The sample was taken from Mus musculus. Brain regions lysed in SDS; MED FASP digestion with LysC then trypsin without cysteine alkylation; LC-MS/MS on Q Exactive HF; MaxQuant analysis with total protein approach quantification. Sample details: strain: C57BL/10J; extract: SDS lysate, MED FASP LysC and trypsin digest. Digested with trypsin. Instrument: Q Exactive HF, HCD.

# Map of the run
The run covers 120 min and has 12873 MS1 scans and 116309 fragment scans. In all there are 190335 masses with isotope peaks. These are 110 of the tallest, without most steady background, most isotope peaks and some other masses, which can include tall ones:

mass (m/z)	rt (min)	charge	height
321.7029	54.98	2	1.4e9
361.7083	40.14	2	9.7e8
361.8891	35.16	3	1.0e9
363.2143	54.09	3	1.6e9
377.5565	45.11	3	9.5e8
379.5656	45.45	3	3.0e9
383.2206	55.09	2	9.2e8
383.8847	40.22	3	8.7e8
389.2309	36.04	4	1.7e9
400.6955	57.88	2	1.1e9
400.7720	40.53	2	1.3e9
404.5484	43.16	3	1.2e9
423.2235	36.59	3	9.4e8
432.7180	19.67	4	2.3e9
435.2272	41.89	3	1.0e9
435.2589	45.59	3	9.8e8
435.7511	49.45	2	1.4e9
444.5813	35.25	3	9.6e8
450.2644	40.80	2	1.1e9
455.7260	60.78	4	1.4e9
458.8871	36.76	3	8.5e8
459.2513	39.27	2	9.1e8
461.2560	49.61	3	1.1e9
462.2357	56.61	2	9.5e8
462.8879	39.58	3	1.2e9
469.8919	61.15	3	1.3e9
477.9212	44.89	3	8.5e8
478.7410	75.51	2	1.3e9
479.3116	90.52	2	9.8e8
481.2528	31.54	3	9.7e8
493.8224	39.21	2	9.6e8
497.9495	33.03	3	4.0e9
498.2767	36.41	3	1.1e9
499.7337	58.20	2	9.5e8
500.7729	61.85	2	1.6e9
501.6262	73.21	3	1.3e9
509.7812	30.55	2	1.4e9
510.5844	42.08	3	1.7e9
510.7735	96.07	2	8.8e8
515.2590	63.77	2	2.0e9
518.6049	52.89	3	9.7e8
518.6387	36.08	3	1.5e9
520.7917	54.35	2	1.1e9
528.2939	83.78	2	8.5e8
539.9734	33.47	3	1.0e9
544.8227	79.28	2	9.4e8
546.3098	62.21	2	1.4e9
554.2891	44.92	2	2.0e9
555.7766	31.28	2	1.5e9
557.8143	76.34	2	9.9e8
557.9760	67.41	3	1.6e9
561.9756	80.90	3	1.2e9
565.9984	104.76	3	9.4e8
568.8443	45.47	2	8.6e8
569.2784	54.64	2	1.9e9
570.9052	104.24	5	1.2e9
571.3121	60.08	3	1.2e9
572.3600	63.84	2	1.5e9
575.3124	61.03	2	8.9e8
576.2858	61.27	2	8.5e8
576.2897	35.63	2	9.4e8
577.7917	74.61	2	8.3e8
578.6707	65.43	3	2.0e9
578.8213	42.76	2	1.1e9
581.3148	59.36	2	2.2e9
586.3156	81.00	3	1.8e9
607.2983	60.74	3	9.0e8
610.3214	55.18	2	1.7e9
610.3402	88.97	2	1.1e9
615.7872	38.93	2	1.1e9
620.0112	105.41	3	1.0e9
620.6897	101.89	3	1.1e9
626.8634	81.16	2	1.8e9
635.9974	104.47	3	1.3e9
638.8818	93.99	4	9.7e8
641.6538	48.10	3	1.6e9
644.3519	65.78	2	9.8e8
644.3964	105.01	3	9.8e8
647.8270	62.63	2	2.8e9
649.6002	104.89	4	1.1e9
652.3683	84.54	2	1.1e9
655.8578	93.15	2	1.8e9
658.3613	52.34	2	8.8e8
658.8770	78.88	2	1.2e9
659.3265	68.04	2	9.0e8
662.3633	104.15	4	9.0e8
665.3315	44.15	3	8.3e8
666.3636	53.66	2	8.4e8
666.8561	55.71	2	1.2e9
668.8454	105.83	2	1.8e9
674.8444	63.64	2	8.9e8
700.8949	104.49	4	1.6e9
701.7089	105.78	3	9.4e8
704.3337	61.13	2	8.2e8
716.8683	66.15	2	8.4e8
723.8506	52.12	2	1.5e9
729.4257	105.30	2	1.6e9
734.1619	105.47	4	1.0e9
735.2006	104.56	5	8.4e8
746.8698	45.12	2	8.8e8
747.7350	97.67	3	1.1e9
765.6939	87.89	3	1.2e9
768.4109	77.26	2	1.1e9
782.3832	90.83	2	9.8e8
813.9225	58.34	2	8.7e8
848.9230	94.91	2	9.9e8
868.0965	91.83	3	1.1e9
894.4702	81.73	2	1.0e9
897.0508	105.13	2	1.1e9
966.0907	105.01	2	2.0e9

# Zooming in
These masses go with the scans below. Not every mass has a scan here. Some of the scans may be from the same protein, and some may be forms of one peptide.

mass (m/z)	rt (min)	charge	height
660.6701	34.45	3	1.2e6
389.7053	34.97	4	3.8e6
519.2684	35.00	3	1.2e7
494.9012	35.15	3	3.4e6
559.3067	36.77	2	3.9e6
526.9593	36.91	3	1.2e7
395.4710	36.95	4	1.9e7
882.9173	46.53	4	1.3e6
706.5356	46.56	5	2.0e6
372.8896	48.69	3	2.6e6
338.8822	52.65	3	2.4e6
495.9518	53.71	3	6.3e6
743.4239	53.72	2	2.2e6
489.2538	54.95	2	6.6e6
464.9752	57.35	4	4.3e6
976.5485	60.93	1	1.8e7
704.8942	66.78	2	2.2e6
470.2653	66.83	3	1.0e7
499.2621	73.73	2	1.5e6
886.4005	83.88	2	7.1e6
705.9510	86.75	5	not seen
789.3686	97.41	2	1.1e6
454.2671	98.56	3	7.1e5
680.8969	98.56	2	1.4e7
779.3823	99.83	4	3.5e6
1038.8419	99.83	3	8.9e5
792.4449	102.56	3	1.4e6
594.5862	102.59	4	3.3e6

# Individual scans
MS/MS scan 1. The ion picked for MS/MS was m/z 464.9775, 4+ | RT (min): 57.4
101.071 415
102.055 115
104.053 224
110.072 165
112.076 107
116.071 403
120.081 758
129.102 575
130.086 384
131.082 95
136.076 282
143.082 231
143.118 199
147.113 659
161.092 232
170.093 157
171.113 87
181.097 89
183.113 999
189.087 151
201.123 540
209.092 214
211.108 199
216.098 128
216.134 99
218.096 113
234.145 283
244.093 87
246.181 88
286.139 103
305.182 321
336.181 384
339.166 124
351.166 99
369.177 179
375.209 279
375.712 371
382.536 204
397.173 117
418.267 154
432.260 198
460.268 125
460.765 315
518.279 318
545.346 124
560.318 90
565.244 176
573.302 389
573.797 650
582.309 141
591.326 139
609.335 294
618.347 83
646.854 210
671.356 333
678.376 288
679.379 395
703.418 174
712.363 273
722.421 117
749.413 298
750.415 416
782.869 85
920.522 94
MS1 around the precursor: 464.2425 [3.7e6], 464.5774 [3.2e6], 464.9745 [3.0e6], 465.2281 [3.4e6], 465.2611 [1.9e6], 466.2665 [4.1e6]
Hits: {"STNMMGHRVDYFIASK": "probable, 90%"}
Source protein: Translocation protein SEC62 (Sec62, Q8BU14)
Fragment ions: 104.05 = immonium M | 110.07 = immonium H | 120.08 = immonium F | 129.10 = y_1-18 | 130.09 = y_1-17 | 136.08 = immonium Y | 147.11 = y_1 | 161.09 = a_2 | 189.09 = b_2 | 201.12 = y_4-17(2+) | 216.13 = y_2-18 | 234.15 = y_2 | 305.18 = y_3 | 418.27 = y_4 | 565.24 = b_10(2+) | 712.36 = y_12(2+)

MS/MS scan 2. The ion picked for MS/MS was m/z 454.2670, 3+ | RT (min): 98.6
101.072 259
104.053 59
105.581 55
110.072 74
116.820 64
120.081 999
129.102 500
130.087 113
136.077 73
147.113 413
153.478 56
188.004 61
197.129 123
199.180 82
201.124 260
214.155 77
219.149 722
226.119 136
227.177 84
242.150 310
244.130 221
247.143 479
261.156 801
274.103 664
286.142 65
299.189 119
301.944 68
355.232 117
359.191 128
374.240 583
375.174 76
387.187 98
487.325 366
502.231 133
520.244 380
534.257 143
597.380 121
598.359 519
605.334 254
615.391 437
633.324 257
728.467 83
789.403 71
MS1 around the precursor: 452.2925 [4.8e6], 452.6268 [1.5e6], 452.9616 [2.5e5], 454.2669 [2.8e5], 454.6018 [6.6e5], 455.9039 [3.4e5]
Hits: {"FVTGDIIQIINK": "confident, 99%"}
Source protein: 55 kDa erythrocyte membrane protein (Mpp1, P70290)
Fragment ions: 101.07 = immonium Q | 120.08 = immonium F | 129.10 = y_1-18 | 130.09 = y_1-17 | 147.11 = y_1 | 199.18 = internal-II-28 | 201.12 = internal-VT | 214.16 = internal-IQ-28 | 219.15 = a_2 | 227.18 = internal-II | 242.15 = internal-IQ | 244.13 = y_2-17 | 247.14 = b_2 | 261.16 = y_2 | 274.10 = internal-TGD | 286.14 = internal-GDI | 355.23 = internal-IIQ | 374.24 = y_3 | 387.19 = internal-TGDI | 487.33 = y_4 | 502.23 = b_5-18 | 520.24 = b_5 | 598.36 = y_5-17 | 605.33 = a_6 | 633.32 = b_6 | 728.47 = y_6

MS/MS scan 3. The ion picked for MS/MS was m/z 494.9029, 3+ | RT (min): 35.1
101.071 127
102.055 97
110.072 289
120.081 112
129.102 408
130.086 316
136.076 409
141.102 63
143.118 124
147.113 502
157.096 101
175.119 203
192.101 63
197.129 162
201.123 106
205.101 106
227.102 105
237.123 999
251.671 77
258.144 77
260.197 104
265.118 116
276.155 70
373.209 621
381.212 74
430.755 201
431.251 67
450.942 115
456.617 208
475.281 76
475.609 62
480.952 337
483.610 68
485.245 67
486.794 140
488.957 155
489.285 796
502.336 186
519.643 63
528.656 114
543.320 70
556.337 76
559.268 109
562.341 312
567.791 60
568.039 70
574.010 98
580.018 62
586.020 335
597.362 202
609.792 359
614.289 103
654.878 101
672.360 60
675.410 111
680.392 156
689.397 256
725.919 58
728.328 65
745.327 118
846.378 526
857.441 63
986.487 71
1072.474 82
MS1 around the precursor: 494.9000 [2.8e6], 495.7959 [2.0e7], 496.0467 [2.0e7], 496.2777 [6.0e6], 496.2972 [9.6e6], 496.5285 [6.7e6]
Hits: {"TYTMEGVRGDPEK": "confident, 99%"}
Source protein: Kinesin-like protein KIF3B (Kif3b, Q61771)
Fragment ions: 102.06 = immonium E | 129.10 = y_1-18 | 130.09 = y_1-17 | 136.08 = immonium Y | 147.11 = y_1 | 237.12 = a_2 | 258.14 = y_2-18 | 265.12 = b_2 | 276.16 = y_2 | 373.21 = y_3 | 559.27 = y_10(2+) | 609.79 = y_11(2+) | 857.44 = y_8 | 986.49 = y_9

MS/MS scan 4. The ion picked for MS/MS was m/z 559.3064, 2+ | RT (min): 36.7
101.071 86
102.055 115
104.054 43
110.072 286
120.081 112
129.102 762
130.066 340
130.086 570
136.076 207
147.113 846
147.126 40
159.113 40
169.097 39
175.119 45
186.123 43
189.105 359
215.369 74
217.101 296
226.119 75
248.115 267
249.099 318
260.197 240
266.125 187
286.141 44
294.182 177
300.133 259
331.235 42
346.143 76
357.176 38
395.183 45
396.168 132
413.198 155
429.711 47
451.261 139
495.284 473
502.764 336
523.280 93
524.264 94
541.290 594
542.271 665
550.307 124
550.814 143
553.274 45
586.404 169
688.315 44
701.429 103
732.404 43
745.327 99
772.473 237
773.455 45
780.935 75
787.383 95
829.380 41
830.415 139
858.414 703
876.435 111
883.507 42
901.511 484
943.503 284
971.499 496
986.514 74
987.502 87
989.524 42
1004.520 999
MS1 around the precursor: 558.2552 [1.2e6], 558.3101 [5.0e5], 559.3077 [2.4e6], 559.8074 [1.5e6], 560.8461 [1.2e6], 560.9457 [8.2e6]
Hits: {"ICEADRVAIK": "confident, 99%"}
Source protein: Exportin-2 (Cse1l, Q9ERK4)
Fragment ions: 102.06 = immonium E | 129.10 = y_1-18 | 130.09 = y_1-17 | 147.11 = y_1 | 189.11 = a_2 | 217.10 = b_2 | 260.20 = y_2 | 331.24 = y_3 | 346.14 = b_3 | 429.71 = b_8(2+) | 451.26 = y_8(2+) | 502.76 = y_9(2+) | 586.40 = y_5 | 688.32 = b_6 | 701.43 = y_6 | 772.47 = y_7 | 787.38 = b_7 | 830.42 = a_8 | 858.41 = b_8 | 883.51 = y_8-18 | 901.51 = y_8 | 943.50 = a_9 | 971.50 = b_9 | 986.51 = y_9-18 | 987.50 = y_9-17 | 1004.52 = y_9

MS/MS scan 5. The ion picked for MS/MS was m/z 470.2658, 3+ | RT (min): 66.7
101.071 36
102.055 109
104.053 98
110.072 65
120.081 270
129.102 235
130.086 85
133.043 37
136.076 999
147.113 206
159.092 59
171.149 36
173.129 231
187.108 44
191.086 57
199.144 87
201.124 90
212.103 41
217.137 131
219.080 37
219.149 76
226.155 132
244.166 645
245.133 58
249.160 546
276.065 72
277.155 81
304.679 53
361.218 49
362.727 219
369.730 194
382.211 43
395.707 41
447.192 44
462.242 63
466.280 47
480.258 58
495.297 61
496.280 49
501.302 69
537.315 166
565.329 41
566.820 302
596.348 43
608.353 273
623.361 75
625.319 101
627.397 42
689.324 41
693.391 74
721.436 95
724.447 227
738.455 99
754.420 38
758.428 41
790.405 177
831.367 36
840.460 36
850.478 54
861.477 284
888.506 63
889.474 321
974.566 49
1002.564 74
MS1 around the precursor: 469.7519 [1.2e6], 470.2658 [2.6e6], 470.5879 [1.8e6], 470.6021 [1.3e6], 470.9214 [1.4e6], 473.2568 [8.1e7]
Hits: {"YIMIFRNQVPK": "confident, 99%"}
Source protein: Exportin-2 (Cse1l, Q9ERK4)
Fragment ions: 101.07 = immonium Q | 104.05 = immonium M | 120.08 = immonium F | 129.10 = y_1-18 | 130.09 = y_1-17 | 136.08 = immonium Y | 147.11 = y_1 | 217.14 = internal-IM-28 | 226.16 = y_2-18 | 244.17 = y_2 | 245.13 = internal-IM | 249.16 = a_2 | 277.16 = b_2 | 501.30 = y_8(2+) | 566.82 = y_9(2+) | 623.36 = y_10(2+) | 888.51 = y_7
Likely interfering peptide: M(ox)ALDIEIAAYRK/3 at m/z 470.59, with 219.08 = b_2 | 447.19 = b_4 | 466.28 = y_3 | 537.32 = y_4 | 608.35 = y_5 | 689.32 = b_6 | 721.44 = y_6 | 850.48 = y_7

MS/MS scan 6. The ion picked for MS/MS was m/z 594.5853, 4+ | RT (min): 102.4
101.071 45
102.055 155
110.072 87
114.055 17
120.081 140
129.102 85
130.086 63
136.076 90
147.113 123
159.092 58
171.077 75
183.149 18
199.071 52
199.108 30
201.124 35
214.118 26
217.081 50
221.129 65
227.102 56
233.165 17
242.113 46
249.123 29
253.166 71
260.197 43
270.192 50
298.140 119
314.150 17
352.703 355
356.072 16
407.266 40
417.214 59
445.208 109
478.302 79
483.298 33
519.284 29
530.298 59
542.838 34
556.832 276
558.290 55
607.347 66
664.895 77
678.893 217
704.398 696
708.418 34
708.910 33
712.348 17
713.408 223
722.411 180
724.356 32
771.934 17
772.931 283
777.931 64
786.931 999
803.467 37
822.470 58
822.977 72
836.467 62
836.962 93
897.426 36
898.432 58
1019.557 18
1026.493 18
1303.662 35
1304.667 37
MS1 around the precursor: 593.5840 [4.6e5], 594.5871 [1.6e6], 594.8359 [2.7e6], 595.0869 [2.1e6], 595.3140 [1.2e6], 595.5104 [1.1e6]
Hits: {"IRPVIERTFPFSEVPEAFLK": "confident, 99%"}
Source protein: NAD(P)H oxidoreductase RTN4IP1, mitochondrial (Rtn4ip1, Q924D0)
Fragment ions: 102.06 = immonium E | 120.08 = immonium F | 129.10 = y_1-18 | 130.09 = y_1-17 | 147.11 = y_1 | 199.07 = internal-SE-18 | 199.11 = internal-PE-28 | 217.08 = internal-SE | 221.13 = internal-TF-28 | 227.10 = internal-PE | 249.12 = internal-TF | 253.17 = b_2-17 | 260.20 = y_2 | 270.19 = b_2 | 298.14 = internal-PEA | 352.70 = y_6(2+) | 407.27 = y_3 | 445.21 = internal-PEAF | 478.30 = y_4 | 483.30 = b_8(2+) | 556.83 = b_9(2+) | 558.29 = internal-PEAFL | 607.35 = y_5 | 678.89 = b_11(2+) | 704.40 = y_6 | 713.41 = b_12-18(2+) | 722.41 = b_12(2+) | 777.93 = b_13-18(2+) | 786.93 = b_13(2+) | 803.47 = y_7 | 836.47 = b_14(2+) | 836.96 = b_14(2+) 13C

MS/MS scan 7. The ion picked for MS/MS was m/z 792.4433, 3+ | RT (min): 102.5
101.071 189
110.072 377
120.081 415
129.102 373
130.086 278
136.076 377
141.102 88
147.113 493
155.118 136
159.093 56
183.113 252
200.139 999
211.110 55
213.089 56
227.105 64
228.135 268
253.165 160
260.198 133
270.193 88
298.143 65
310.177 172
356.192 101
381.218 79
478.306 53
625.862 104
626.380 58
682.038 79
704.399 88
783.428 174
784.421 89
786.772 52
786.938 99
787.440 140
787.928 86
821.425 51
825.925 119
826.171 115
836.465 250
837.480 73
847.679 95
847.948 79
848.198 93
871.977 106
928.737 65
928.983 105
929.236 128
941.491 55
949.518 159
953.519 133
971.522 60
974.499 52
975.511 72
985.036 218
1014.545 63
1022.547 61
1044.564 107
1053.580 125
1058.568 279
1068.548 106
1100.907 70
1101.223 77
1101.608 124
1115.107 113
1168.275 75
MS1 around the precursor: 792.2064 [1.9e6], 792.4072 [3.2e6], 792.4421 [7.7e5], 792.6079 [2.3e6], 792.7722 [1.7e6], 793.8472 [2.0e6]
The same neutral mass as scan 6, at another charge and at about the same time. Recurring here: scan 6's b_2, b_13(2+), b_14(2+), y_1, y_2, y_4 and y_6.
Hits: {"IRPVIERTFPFSEVPEAFLK": "probable, 90%"}
Source protein: NAD(P)H oxidoreductase RTN4IP1, mitochondrial (Rtn4ip1, Q924D0)
Fragment ions: 120.08 = immonium F | 129.10 = y_1-18 | 130.09 = y_1-17 | 147.11 = y_1 | 253.17 = b_2-17 | 260.20 = y_2 | 270.19 = b_2 | 298.14 = internal-PEA | 478.31 = y_4 | 704.40 = y_6 | 786.77 = precursor-17(3+) | 786.94 = b_13(2+) | 787.44 = b_13(2+) 13C | 825.93 = y_14-17(2+) | 836.47 = b_14(2+) | 949.52 = b_16(2+) | 985.04 = b_17(2+) | 1044.56 = y_18-18(2+) | 1053.58 = y_18(2+) | 1058.57 = b_18(2+) | 1115.11 = b_19(2+)

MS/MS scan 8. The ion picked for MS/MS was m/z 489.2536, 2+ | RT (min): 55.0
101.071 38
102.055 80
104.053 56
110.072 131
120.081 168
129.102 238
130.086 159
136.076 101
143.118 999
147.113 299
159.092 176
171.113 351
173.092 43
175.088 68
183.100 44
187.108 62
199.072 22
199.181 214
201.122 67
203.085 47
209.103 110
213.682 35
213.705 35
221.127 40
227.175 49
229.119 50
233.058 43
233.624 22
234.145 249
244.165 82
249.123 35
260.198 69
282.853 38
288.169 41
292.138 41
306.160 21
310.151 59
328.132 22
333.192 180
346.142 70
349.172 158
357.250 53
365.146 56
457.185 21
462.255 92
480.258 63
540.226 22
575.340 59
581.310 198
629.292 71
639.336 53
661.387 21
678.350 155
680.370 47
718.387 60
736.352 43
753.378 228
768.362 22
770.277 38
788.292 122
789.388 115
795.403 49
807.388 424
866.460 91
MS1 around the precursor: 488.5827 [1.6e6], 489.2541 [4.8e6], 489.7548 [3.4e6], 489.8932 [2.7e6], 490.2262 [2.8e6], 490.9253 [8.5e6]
Hits: {"AVECLLDSK": "confident, 99%"}
Source protein: Translocation protein SEC62 (Sec62, Q8BU14)
Fragment ions: 102.06 = immonium E | 129.10 = y_1-18 | 130.09 = y_1-17 | 143.12 = a_2 | 147.11 = y_1 | 171.11 = b_2 | 199.18 = internal-LL-28 | 201.12 = internal-VE-28 | 227.18 = internal-LL | 229.12 = internal-VE | 233.06 = internal-EC | 234.15 = y_2 | 328.13 = internal-ECL-18 | 346.14 = internal-ECL | 349.17 = y_3 | 462.26 = y_4 | 575.34 = y_5 | 678.35 = y_6 | 789.39 = y_7-18 | 807.39 = y_7
Likely interfering peptide: AHTM(ox)TDDVTFWK/3 at m/z 489.89, with 209.10 = b_2 | 310.15 = b_3 | 333.19 = y_2 | 457.19 = b_4 | 480.26 = y_3 | 581.31 = y_4 | 788.29 = b_7 | 795.40 = y_6

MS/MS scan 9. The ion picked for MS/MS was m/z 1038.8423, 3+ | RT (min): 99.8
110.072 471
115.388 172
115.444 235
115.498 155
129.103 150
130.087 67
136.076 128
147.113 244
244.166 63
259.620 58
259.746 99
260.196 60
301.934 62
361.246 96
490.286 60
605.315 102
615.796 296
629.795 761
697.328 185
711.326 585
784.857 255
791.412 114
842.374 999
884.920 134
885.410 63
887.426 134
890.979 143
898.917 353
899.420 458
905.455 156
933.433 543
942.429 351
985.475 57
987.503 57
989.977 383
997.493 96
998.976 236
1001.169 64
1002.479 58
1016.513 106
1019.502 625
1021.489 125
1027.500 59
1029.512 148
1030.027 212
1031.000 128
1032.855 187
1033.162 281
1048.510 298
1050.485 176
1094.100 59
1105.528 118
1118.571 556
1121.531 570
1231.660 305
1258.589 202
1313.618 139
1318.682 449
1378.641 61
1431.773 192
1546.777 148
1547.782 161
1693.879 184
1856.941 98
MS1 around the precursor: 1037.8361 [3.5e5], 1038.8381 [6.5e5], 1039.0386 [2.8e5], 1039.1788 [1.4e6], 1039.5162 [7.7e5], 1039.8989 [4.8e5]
Hits: {"DSEAIRSQYAHYFDLSLVNNSVDETLK": "confident, 99%"}
Source protein: 55 kDa erythrocyte membrane protein (Mpp1, P70290)
Fragment ions: 110.07 = immonium H | 129.10 = y_1-18 | 130.09 = y_1-17 | 136.08 = immonium Y | 147.11 = y_1 | 260.20 = y_2 | 361.25 = y_3 | 490.29 = y_4 | 605.32 = y_5 | 629.80 = b_11(2+) | 711.33 = b_12(2+) | 784.86 = b_13(2+) | 791.41 = y_7 | 842.37 = b_14(2+) | 887.43 = b_8 | 898.92 = b_15(2+) | 899.42 = b_15(2+) 13C | 905.46 = y_8 | 933.43 = b_16-18(2+) | 942.43 = b_16(2+) | 989.98 = b_17-18(2+) | 997.49 = y_17(2+) | 998.98 = b_17(2+) | 1002.48 = y_9-17 | 1019.50 = y_9 | 1032.86 = precursor-18(3+) | 1033.16 = precursor-17(3+) | 1048.51 = b_18(2+) | 1050.49 = b_9 | 1105.53 = b_19(2+) | 1118.57 = y_10 | 1121.53 = b_10 | 1231.66 = y_11 | 1258.59 = b_11 | 1318.68 = y_12 | 1431.77 = y_13 | 1546.78 = y_14 | 1547.78 = y_14 13C | 1693.88 = y_15 | 1856.94 = y_16

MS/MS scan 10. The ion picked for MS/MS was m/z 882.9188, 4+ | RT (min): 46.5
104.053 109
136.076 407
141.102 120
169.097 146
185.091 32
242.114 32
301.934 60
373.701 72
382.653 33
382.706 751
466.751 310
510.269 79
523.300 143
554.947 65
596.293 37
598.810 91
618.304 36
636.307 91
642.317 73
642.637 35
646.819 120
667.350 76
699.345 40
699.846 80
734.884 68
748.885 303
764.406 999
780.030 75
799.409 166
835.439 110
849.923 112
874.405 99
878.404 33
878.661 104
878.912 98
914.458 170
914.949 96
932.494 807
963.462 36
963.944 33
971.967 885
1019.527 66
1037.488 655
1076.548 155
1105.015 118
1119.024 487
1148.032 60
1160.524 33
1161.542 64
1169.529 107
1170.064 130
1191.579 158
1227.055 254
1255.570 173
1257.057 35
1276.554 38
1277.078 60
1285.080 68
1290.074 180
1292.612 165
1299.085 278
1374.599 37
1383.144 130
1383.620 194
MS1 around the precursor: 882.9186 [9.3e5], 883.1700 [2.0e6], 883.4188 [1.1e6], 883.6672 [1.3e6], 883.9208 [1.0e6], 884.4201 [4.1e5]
Hits: {"RNRPETSLNQSNVTTEDMYTN(deam)GSPAPGSPAHAK": "confident, 99%"}
Source protein: 55 kDa erythrocyte membrane protein (Mpp1, P70290)
Fragment ions: 104.05 = immonium M | 136.08 = immonium Y | 141.10 = internal-PA-28 | 169.10 = internal-PA | 185.09 = internal-SP | 242.11 = internal-GSP | 373.70 = y_8-18(2+) | 382.71 = y_8(2+) | 466.75 = y_10(2+) | 510.27 = y_11(2+) | 523.30 = y_5 | 596.29 = y_13(2+) | 598.81 = b_10(2+) | 642.32 = b_11(2+) | 646.82 = y_14(2+) | 667.35 = y_7 | 699.35 = b_12(2+) | 748.89 = b_13(2+) | 764.41 = y_8 | 780.03 = b_20(3+) | 799.41 = b_14(2+) | 835.44 = y_9 | 849.92 = b_15(2+) | 878.40 = precursor-18(4+) | 878.66 = precursor-17(4+) | 878.91 = precursor-17(4+) 13C | 914.46 = b_16(2+) | 932.49 = y_10 | 963.46 = b_17-17(2+) | 971.97 = b_17(2+) | 1019.53 = y_11 | 1037.49 = b_18(2+) | 1076.55 = y_12 | 1119.02 = b_19(2+) | 1160.52 = b_20-18(2+) | 1169.53 = b_20(2+) | 1191.58 = y_13 | 1227.06 = b_21(2+) | 1255.57 = b_22(2+) | 1290.07 = b_23-18(2+) | 1292.61 = y_14 | 1299.09 = b_23(2+) | 1374.60 = b_25-17(2+) | 1383.14 = b_25(2+)

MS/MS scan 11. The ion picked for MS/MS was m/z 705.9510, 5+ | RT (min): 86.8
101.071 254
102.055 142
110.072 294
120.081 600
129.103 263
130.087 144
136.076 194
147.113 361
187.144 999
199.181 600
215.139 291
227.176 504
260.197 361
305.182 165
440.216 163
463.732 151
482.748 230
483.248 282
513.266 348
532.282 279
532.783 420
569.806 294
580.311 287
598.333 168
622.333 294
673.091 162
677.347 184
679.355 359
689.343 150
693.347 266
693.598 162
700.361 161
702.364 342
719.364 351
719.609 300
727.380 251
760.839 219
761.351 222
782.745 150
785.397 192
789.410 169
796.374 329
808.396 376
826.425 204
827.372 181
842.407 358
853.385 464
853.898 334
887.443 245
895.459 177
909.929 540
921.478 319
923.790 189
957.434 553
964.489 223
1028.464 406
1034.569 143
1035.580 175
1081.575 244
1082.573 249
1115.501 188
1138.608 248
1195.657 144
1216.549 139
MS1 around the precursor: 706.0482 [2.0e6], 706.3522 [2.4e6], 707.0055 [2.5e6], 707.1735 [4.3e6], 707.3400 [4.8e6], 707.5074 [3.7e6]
Hits: unidentified

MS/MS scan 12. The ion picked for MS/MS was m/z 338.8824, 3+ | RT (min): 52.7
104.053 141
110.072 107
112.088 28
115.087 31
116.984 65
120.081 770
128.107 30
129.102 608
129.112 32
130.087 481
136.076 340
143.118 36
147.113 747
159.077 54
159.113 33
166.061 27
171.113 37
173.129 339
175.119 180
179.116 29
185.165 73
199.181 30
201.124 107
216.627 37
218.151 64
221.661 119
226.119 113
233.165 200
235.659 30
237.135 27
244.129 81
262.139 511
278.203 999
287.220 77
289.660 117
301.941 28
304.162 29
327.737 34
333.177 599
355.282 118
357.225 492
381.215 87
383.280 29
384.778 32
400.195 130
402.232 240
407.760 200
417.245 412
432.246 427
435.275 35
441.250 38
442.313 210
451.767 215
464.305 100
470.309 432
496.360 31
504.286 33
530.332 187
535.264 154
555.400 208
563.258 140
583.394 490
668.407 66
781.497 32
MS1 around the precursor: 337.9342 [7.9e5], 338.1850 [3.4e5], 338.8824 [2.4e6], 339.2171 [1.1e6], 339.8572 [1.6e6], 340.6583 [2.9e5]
Hits: {"SLRLLVADK": "confident, 99%"}
Source protein: Oxidoreductase NAD-binding domain-containing protein 1 (Oxnad1, Q8VE38)
Fragment ions: 112.09 = immonium R-17 | 129.10 = y_1-18 | 129.11 = immonium R | 130.09 = y_1-17 | 143.12 = internal-VA-28 | 147.11 = y_1 | 171.11 = internal-VA | 173.13 = a_2 | 179.12 = b_3(2+) | 201.12 = b_2 | 216.63 = y_4(2+) | 235.66 = b_4(2+) | 244.13 = y_2-18 | 262.14 = y_2 | 333.18 = y_3 | 357.23 = b_3 | 407.76 = y_7(2+) | 432.25 = y_4 | 442.31 = a_4 | 464.31 = y_8(2+) | 470.31 = b_4 | 496.36 = internal-LRLL | 555.40 = a_5 | 583.39 = b_5

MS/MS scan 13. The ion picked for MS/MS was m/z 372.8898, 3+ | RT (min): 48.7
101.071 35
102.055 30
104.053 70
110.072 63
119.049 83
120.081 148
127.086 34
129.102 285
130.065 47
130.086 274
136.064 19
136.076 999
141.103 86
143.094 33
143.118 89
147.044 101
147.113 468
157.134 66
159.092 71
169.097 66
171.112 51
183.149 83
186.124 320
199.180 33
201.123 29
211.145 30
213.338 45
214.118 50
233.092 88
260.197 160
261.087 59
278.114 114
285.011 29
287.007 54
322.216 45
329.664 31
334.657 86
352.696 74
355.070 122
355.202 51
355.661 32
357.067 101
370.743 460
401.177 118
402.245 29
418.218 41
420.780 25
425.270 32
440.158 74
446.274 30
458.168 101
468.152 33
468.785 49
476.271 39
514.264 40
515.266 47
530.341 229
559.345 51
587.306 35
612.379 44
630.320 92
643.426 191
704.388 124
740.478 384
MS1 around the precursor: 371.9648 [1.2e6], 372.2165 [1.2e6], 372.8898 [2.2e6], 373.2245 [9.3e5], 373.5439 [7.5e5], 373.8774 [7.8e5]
Hits: {"YNVPLNRLK": "confident, 99%"}
Source protein: LIM domain and actin-binding protein 1 (Lima1, Q9ERG0)
Fragment ions: 129.10 = y_1-18 | 130.09 = y_1-17 | 136.08 = immonium Y | 147.11 = y_1 | 183.15 = internal-PL-28 | 186.12 = internal-NV-28 | 211.15 = internal-PL | 214.12 = internal-NV | 260.20 = y_2 | 261.09 = b_2-17 | 278.11 = b_2 | 322.22 = y_5(2+) | 370.74 = y_6(2+) | 468.79 = y_8-17(2+) | 530.34 = y_4 | 643.43 = y_5 | 740.48 = y_6

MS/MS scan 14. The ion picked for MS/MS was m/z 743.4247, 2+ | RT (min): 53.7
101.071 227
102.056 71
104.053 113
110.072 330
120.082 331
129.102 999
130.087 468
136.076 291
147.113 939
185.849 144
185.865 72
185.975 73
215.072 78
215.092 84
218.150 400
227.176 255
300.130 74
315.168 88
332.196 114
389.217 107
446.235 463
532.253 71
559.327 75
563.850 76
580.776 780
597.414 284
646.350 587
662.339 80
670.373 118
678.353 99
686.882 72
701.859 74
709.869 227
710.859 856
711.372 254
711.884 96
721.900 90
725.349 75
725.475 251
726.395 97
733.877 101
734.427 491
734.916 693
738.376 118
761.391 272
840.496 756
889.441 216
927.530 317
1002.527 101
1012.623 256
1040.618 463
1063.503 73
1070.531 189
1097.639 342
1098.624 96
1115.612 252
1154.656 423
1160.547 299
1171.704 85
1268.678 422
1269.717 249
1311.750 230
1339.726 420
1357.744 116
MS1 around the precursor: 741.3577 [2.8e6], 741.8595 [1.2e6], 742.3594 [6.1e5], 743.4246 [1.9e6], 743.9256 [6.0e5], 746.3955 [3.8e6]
Hits: {"LTRLLQDSLGGNAK": "confident, 99%"}
Source protein: Kinesin-like protein KIF3B (Kif3b, Q61771) (or a close relative)
Fragment ions: 101.07 = immonium Q | 129.10 = y_1-18 | 130.09 = y_1-17 | 147.11 = y_1 | 218.15 = y_2 | 227.18 = internal-LL | 300.13 = internal-GGNA | 315.17 = y_3-17 | 332.20 = y_3 | 389.22 = y_4 | 446.24 = y_5 | 559.33 = y_6 | 597.41 = b_5 | 646.35 = y_7 | 670.37 = b_13(2+) | 686.88 = y_13(2+) | 725.48 = b_6 | 734.43 = precursor-18(2+) | 734.92 = precursor-17(2+) | 761.39 = y_8 | 840.50 = b_7 | 889.44 = y_9 | 927.53 = b_8 | 1002.53 = y_10 | 1012.62 = a_9 | 1040.62 = b_9 | 1097.64 = b_10 | 1115.61 = y_11 | 1154.66 = b_11 | 1268.68 = b_12 | 1311.75 = a_13 | 1339.73 = b_13

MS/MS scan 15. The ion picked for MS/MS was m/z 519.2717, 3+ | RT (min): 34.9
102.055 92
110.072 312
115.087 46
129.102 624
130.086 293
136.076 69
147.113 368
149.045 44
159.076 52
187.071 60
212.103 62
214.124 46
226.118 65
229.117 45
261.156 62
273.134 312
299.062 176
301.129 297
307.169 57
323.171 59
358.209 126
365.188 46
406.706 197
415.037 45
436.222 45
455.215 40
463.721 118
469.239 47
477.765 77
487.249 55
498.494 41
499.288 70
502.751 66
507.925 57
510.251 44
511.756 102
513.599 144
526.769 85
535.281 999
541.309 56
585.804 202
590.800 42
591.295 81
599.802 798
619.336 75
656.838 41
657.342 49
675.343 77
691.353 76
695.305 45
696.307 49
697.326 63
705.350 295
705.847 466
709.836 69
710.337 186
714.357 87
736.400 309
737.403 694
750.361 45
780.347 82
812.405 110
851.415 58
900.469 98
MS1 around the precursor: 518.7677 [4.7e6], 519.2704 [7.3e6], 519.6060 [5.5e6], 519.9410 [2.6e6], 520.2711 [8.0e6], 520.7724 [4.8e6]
Hits: {"RNWRIVEDEPNK": "confident, 99%"}
Source protein: Exportin-2 (Cse1l, Q9ERK4)
Fragment ions: 102.06 = immonium E | 129.10 = y_1-18 | 130.09 = y_1-17 | 147.11 = y_1 | 229.12 = b_3(2+) | 261.16 = y_2 | 307.17 = b_4(2+) | 358.21 = y_3 | 469.24 = y_4-18 | 477.77 = b_7(2+) | 487.25 = y_4 | 513.60 = precursor-17(3+) | 526.77 = b_8-17(2+) | 535.28 = b_8(2+) | 590.80 = b_9-18(2+) | 599.80 = b_9(2+) | 691.35 = y_11-18(2+) | 705.35 = b_11(2+) | 705.85 = b_11(2+) 13C

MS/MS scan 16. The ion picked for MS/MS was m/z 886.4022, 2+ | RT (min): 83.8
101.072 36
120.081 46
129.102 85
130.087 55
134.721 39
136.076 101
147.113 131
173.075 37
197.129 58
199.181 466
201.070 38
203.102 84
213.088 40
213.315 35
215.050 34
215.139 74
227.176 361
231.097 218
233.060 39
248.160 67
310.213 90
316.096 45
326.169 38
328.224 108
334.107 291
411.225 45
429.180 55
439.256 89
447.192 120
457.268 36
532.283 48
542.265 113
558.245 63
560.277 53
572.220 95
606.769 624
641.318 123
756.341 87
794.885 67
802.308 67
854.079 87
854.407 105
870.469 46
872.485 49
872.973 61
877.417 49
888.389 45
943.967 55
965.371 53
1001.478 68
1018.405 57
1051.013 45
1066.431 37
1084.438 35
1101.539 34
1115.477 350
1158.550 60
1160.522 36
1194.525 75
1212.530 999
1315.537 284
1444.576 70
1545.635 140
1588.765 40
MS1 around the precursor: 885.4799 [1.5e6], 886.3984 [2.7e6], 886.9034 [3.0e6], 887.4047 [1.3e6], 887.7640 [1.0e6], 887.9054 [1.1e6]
Hits: {"LLTECPPMMDTEYTK": "confident, 99%"}
Source protein: Exportin-2 (Cse1l, Q9ERK4)
Fragment ions: 129.10 = y_1-18 | 130.09 = y_1-17 | 136.08 = immonium Y | 147.11 = y_1 | 173.08 = internal-CP-28 | 197.13 = internal-LT-18 | 199.18 = a_2 | 201.07 = internal-CP | 203.10 = internal-TE-28 | 213.09 = internal-TE-18 | 215.05 = internal-EC-18 | 215.14 = internal-LT | 227.18 = b_2 | 231.10 = internal-TE | 233.06 = internal-EC | 248.16 = y_2 | 310.21 = b_3-18 | 316.10 = internal-TEC-18 | 328.22 = b_3 | 334.11 = internal-TEC | 411.23 = y_3 | 439.26 = b_4-18 | 447.19 = internal-LTEC | 457.27 = b_4 | 532.28 = a_5 | 542.27 = b_5-18 | 558.25 = y_9(2+) | 560.28 = b_5 | 572.22 = internal-PPMMD | 606.77 = y_10(2+) | 641.32 = y_5 | 756.34 = y_6 | 1115.48 = y_9 | 1194.53 = y_10-18 | 1212.53 = y_10 | 1315.54 = y_11 | 1444.58 = y_12 | 1545.64 = y_13

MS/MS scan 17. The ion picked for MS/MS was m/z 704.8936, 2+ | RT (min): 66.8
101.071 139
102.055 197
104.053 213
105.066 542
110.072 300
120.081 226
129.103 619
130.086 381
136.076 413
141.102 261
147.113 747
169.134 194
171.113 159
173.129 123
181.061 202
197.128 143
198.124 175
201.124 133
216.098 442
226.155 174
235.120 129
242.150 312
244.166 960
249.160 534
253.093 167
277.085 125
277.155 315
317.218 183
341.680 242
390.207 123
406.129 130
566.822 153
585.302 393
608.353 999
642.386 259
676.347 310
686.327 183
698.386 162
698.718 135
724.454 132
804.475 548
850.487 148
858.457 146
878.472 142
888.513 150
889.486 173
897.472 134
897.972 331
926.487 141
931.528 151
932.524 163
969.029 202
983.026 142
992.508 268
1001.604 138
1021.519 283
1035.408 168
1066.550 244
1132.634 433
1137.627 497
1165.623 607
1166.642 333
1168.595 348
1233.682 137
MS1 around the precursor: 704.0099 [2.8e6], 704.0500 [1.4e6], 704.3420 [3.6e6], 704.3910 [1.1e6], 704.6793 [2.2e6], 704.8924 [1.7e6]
The same neutral mass as scan 5, at another charge and at about the same time. Recurring here: scan 5's b_2, y_1, y_2, y_7 and y_9(2+).
Hits: {"YIMIFRNQVPK": "confident, 99%"}
Source protein: Exportin-2 (Cse1l, Q9ERK4)
Fragment ions: 101.07 = immonium Q | 104.05 = immonium M | 120.08 = immonium F | 129.10 = y_1-18 | 130.09 = y_1-17 | 136.08 = immonium Y | 147.11 = y_1 | 226.16 = y_2-18 | 244.17 = y_2 | 249.16 = a_2 | 277.16 = b_2 | 566.82 = y_9(2+) | 888.51 = y_7 | 1001.60 = y_8 | 1066.55 = b_8 | 1132.63 = y_9 | 1137.63 = a_9 | 1165.62 = b_9

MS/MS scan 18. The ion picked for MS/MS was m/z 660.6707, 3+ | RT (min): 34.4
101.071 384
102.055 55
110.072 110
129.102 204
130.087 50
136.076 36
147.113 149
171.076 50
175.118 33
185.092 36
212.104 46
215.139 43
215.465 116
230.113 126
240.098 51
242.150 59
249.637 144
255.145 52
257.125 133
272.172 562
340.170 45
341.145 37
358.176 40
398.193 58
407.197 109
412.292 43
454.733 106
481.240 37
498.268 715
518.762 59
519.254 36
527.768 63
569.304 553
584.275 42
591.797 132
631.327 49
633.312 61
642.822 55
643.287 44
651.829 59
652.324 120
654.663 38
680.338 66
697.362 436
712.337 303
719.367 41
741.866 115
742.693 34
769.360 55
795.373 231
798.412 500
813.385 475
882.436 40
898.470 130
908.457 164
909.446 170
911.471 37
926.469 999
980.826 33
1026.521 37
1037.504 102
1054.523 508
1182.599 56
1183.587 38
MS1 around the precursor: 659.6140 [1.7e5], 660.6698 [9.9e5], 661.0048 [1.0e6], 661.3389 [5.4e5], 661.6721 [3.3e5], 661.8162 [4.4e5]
Hits: {"ILQQTM(ox)PPEQSFFLER": "likely, 75%"}
Source protein: Mitochondrial genome maintenance exonuclease 1 (Mgme1, Q9CXC3), if the peptide is right
Fragment ions: 101.07 = immonium Q | 102.06 = immonium E | 175.12 = y_1 | 454.73 = y_7-18(2+) | 519.25 = y_8-18(2+) | 654.66 = precursor-18(3+) | 798.41 = y_6 | 813.39 = y_13(2+) | 908.46 = b_8-17 | 909.45 = y_7-17 | 926.47 = y_7 | 1026.52 = a_9 | 1037.50 = b_9-17 | 1054.52 = b_9

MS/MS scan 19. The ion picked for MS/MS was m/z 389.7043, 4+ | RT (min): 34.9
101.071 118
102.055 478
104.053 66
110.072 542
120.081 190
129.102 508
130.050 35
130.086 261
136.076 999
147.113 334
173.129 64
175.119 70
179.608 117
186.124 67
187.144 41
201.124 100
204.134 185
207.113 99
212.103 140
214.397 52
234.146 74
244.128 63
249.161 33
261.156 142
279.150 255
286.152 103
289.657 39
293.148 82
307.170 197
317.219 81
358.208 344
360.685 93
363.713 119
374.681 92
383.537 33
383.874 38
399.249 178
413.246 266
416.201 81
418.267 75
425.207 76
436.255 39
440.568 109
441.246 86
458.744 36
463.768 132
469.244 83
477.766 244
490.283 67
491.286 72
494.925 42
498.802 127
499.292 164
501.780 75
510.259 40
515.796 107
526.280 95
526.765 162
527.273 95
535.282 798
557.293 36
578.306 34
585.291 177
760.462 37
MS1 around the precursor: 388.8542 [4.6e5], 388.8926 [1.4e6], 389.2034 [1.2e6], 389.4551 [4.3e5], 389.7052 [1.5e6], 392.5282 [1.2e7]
The same neutral mass as scan 15, in a different charge state and at about the same time. Recurring here: scan 15's b_4(2+), b_7(2+), b_8(2+), y_1, y_2 and y_3.
Hits: {"RNWRIVEDEPNK": "confident, 99%"}
Source protein: Exportin-2 (Cse1l, Q9ERK4)
Fragment ions: 102.06 = immonium E | 129.10 = y_1-18 | 130.09 = y_1-17 | 147.11 = y_1 | 179.61 = y_3(2+) | 244.13 = y_4(2+) | 261.16 = y_2 | 307.17 = b_4(2+) | 358.21 = y_3 | 363.71 = b_5(2+) | 413.25 = b_6(2+) | 469.24 = y_4-18 | 477.77 = b_7(2+) | 526.28 = b_8-18(2+) | 526.77 = b_8-17(2+) | 535.28 = b_8(2+)

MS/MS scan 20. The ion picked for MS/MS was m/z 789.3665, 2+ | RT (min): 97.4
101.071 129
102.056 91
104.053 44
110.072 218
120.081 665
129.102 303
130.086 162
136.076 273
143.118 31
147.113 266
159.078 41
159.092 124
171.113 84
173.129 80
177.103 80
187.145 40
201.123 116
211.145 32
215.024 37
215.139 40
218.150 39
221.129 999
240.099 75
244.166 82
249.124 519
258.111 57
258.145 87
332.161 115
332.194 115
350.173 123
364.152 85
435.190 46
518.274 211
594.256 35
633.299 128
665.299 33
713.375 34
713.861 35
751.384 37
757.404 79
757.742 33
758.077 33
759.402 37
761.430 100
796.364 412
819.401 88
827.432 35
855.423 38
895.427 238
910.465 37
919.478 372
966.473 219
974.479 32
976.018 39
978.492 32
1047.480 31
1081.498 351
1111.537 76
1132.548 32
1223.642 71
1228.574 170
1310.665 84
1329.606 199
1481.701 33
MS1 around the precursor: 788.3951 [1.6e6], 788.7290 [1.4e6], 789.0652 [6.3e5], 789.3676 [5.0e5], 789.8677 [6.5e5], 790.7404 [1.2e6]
Hits: {"TFTFDAVYDWNAK": "confident, 99%"}
Source protein: Kinesin-like protein KIF3B (Kif3b, Q61771)
Fragment ions: 120.08 = immonium F | 129.10 = y_1-18 | 130.09 = y_1-17 | 136.08 = immonium Y | 143.12 = internal-AV-28 | 147.11 = y_1 | 159.09 = immonium W | 171.11 = internal-AV | 201.12 = y_2-17 | 218.15 = y_2 | 221.13 = a_2 | 249.12 = b_2 | 332.16 = b_3-18 | 332.19 = y_3 | 350.17 = b_3 | 364.15 = internal-TFD | 435.19 = internal-TFDA | 518.27 = y_4 | 594.26 = b_5-18 | 633.30 = y_5 | 796.36 = y_6 | 895.43 = y_7 | 966.47 = y_8 | 1081.50 = y_9 | 1228.57 = y_10 | 1329.61 = y_11

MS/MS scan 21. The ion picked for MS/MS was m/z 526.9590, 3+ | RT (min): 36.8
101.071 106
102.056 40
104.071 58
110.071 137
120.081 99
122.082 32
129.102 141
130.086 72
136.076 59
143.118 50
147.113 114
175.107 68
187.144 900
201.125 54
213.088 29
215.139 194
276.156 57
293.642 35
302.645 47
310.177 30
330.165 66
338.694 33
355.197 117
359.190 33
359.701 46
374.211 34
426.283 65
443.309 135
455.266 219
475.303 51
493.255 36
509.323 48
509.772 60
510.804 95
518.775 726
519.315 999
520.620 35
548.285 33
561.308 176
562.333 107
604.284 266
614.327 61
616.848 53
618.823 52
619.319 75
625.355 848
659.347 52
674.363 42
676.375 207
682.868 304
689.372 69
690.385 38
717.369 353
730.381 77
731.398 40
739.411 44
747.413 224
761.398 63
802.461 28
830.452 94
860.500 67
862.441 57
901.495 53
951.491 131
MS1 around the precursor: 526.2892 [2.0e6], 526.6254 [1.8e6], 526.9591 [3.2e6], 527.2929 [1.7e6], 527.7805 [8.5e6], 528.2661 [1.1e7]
Hits: {"TLDPDPAIRRPAEK": "confident, 99%"}
Source protein: Exportin-2 (Cse1l, Q9ERK4)
Fragment ions: 102.06 = immonium E | 129.10 = y_1-18 | 130.09 = y_1-17 | 147.11 = y_1 | 187.14 = a_2 | 213.09 = internal-DP | 215.14 = b_2 | 276.16 = y_2 | 330.17 = b_3 | 510.80 = y_9-17(2+) | 519.32 = y_9(2+) | 616.85 = b_11(2+) | 625.36 = y_11(2+) | 682.87 = y_12(2+) | 739.41 = y_13(2+)

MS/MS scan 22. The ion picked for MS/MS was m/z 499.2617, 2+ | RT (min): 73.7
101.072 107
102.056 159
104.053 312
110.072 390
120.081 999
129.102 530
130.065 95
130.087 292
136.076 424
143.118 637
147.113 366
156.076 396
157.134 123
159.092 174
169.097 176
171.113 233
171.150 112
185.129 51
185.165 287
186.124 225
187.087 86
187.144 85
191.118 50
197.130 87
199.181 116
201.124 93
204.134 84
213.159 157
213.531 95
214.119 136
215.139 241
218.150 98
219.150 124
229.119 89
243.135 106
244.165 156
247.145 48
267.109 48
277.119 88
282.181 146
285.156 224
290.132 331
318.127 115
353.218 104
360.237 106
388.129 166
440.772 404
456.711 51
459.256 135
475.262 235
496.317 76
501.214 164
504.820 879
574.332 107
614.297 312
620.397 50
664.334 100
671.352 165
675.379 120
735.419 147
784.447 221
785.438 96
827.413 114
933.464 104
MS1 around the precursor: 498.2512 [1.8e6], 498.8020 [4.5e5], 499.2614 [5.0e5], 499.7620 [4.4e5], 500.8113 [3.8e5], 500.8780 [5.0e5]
Hits: {"GINVILCEH": "confident, 99%"}
Source protein: NIF3-like protein 1 (Nif3l1, Q9EQ80)
Fragment ions: 102.06 = immonium E | 110.07 = immonium H | 143.12 = a_2 | 156.08 = y_1 | 171.11 = b_2 | 267.11 = y_2-18 | 285.16 = b_3 | 388.13 = y_3 | 501.21 = y_4 | 614.30 = y_5 | 827.41 = y_7

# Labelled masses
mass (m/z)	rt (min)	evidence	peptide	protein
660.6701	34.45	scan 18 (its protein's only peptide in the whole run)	ILQQTM(ox)PPEQSFFLER (uncertain)	Mgme1, if the peptide is right (rests on one peptide)
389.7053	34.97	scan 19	RNWRIVEDEPNK	Cse1l
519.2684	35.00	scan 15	RNWRIVEDEPNK	Cse1l
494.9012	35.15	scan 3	TYTMEGVRGDPEK	Kif3b
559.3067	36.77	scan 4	ICEADRVAIK	Cse1l
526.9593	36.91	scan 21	TLDPDPAIRRPAEK	Cse1l
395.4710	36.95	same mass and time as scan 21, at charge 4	TLDPDPAIRRPAEK	Cse1l
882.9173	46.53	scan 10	RNRPETSLNQSNVTTEDMYTN(deam)GSPAPGSPAHAK	Mpp1
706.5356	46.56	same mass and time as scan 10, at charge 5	RNRPETSLNQSNVTTEDMYTN(deam)GSPAPGSPAHAK	Mpp1
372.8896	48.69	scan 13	YNVPLNRLK	Lima1
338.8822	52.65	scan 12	SLRLLVADK	Oxnad1
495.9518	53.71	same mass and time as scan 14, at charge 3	LTRLLQDSLGGNAK	Kif3b (or a close relative)
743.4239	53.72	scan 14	LTRLLQDSLGGNAK	Kif3b (or a close relative)
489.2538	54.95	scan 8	AVECLLDSK	Sec62
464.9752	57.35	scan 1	STNMMGHRVDYFIASK	Sec62
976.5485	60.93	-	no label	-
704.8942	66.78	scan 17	YIMIFRNQVPK	Cse1l
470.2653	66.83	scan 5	YIMIFRNQVPK	Cse1l
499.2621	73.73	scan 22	GINVILCEH	Nif3l1
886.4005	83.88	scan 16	LLTECPPMMDTEYTK	Cse1l
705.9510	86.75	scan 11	no label	-
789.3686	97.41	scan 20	TFTFDAVYDWNAK	Kif3b
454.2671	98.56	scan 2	FVTGDIIQIINK	Mpp1
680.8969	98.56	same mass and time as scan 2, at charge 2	FVTGDIIQIINK	Mpp1
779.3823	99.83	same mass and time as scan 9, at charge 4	DSEAIRSQYAHYFDLSLVNNSVDETLK	Mpp1
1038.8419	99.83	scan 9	DSEAIRSQYAHYFDLSLVNNSVDETLK	Mpp1
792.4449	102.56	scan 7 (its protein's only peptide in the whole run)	IRPVIERTFPFSEVPEAFLK	Rtn4ip1 (rests on one peptide)
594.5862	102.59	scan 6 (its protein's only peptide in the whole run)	IRPVIERTFPFSEVPEAFLK	Rtn4ip1 (rests on one peptide)

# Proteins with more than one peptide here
- Scans 1 and 8: 2 peptides of Translocation protein SEC62 (Sec62, Q8BU14). These scans cover residues 36-60 of its 398 residues.
- Scans 2, 9 and 10: 3 peptides of 55 kDa erythrocyte membrane protein (Mpp1, P70290). These scans cover residues 30-62, 186-197 and 418-444 of its 466 residues.
- Scans 3, 14 and 20: 3 peptides of Kinesin-like protein KIF3B (Kif3b, Q61771). These scans cover residues 56-68, 103-115 and 297-310 of its 747 residues. 1 of the peptides could also come from a close relative.
- Scans 4, 5, 15, 16, 17, 19 and 21: 5 peptides of Exportin-2 (Cse1l, Q9ERK4). These scans cover residues 18-31, 72-93, 487-497 and 849-863 of its 971 residues.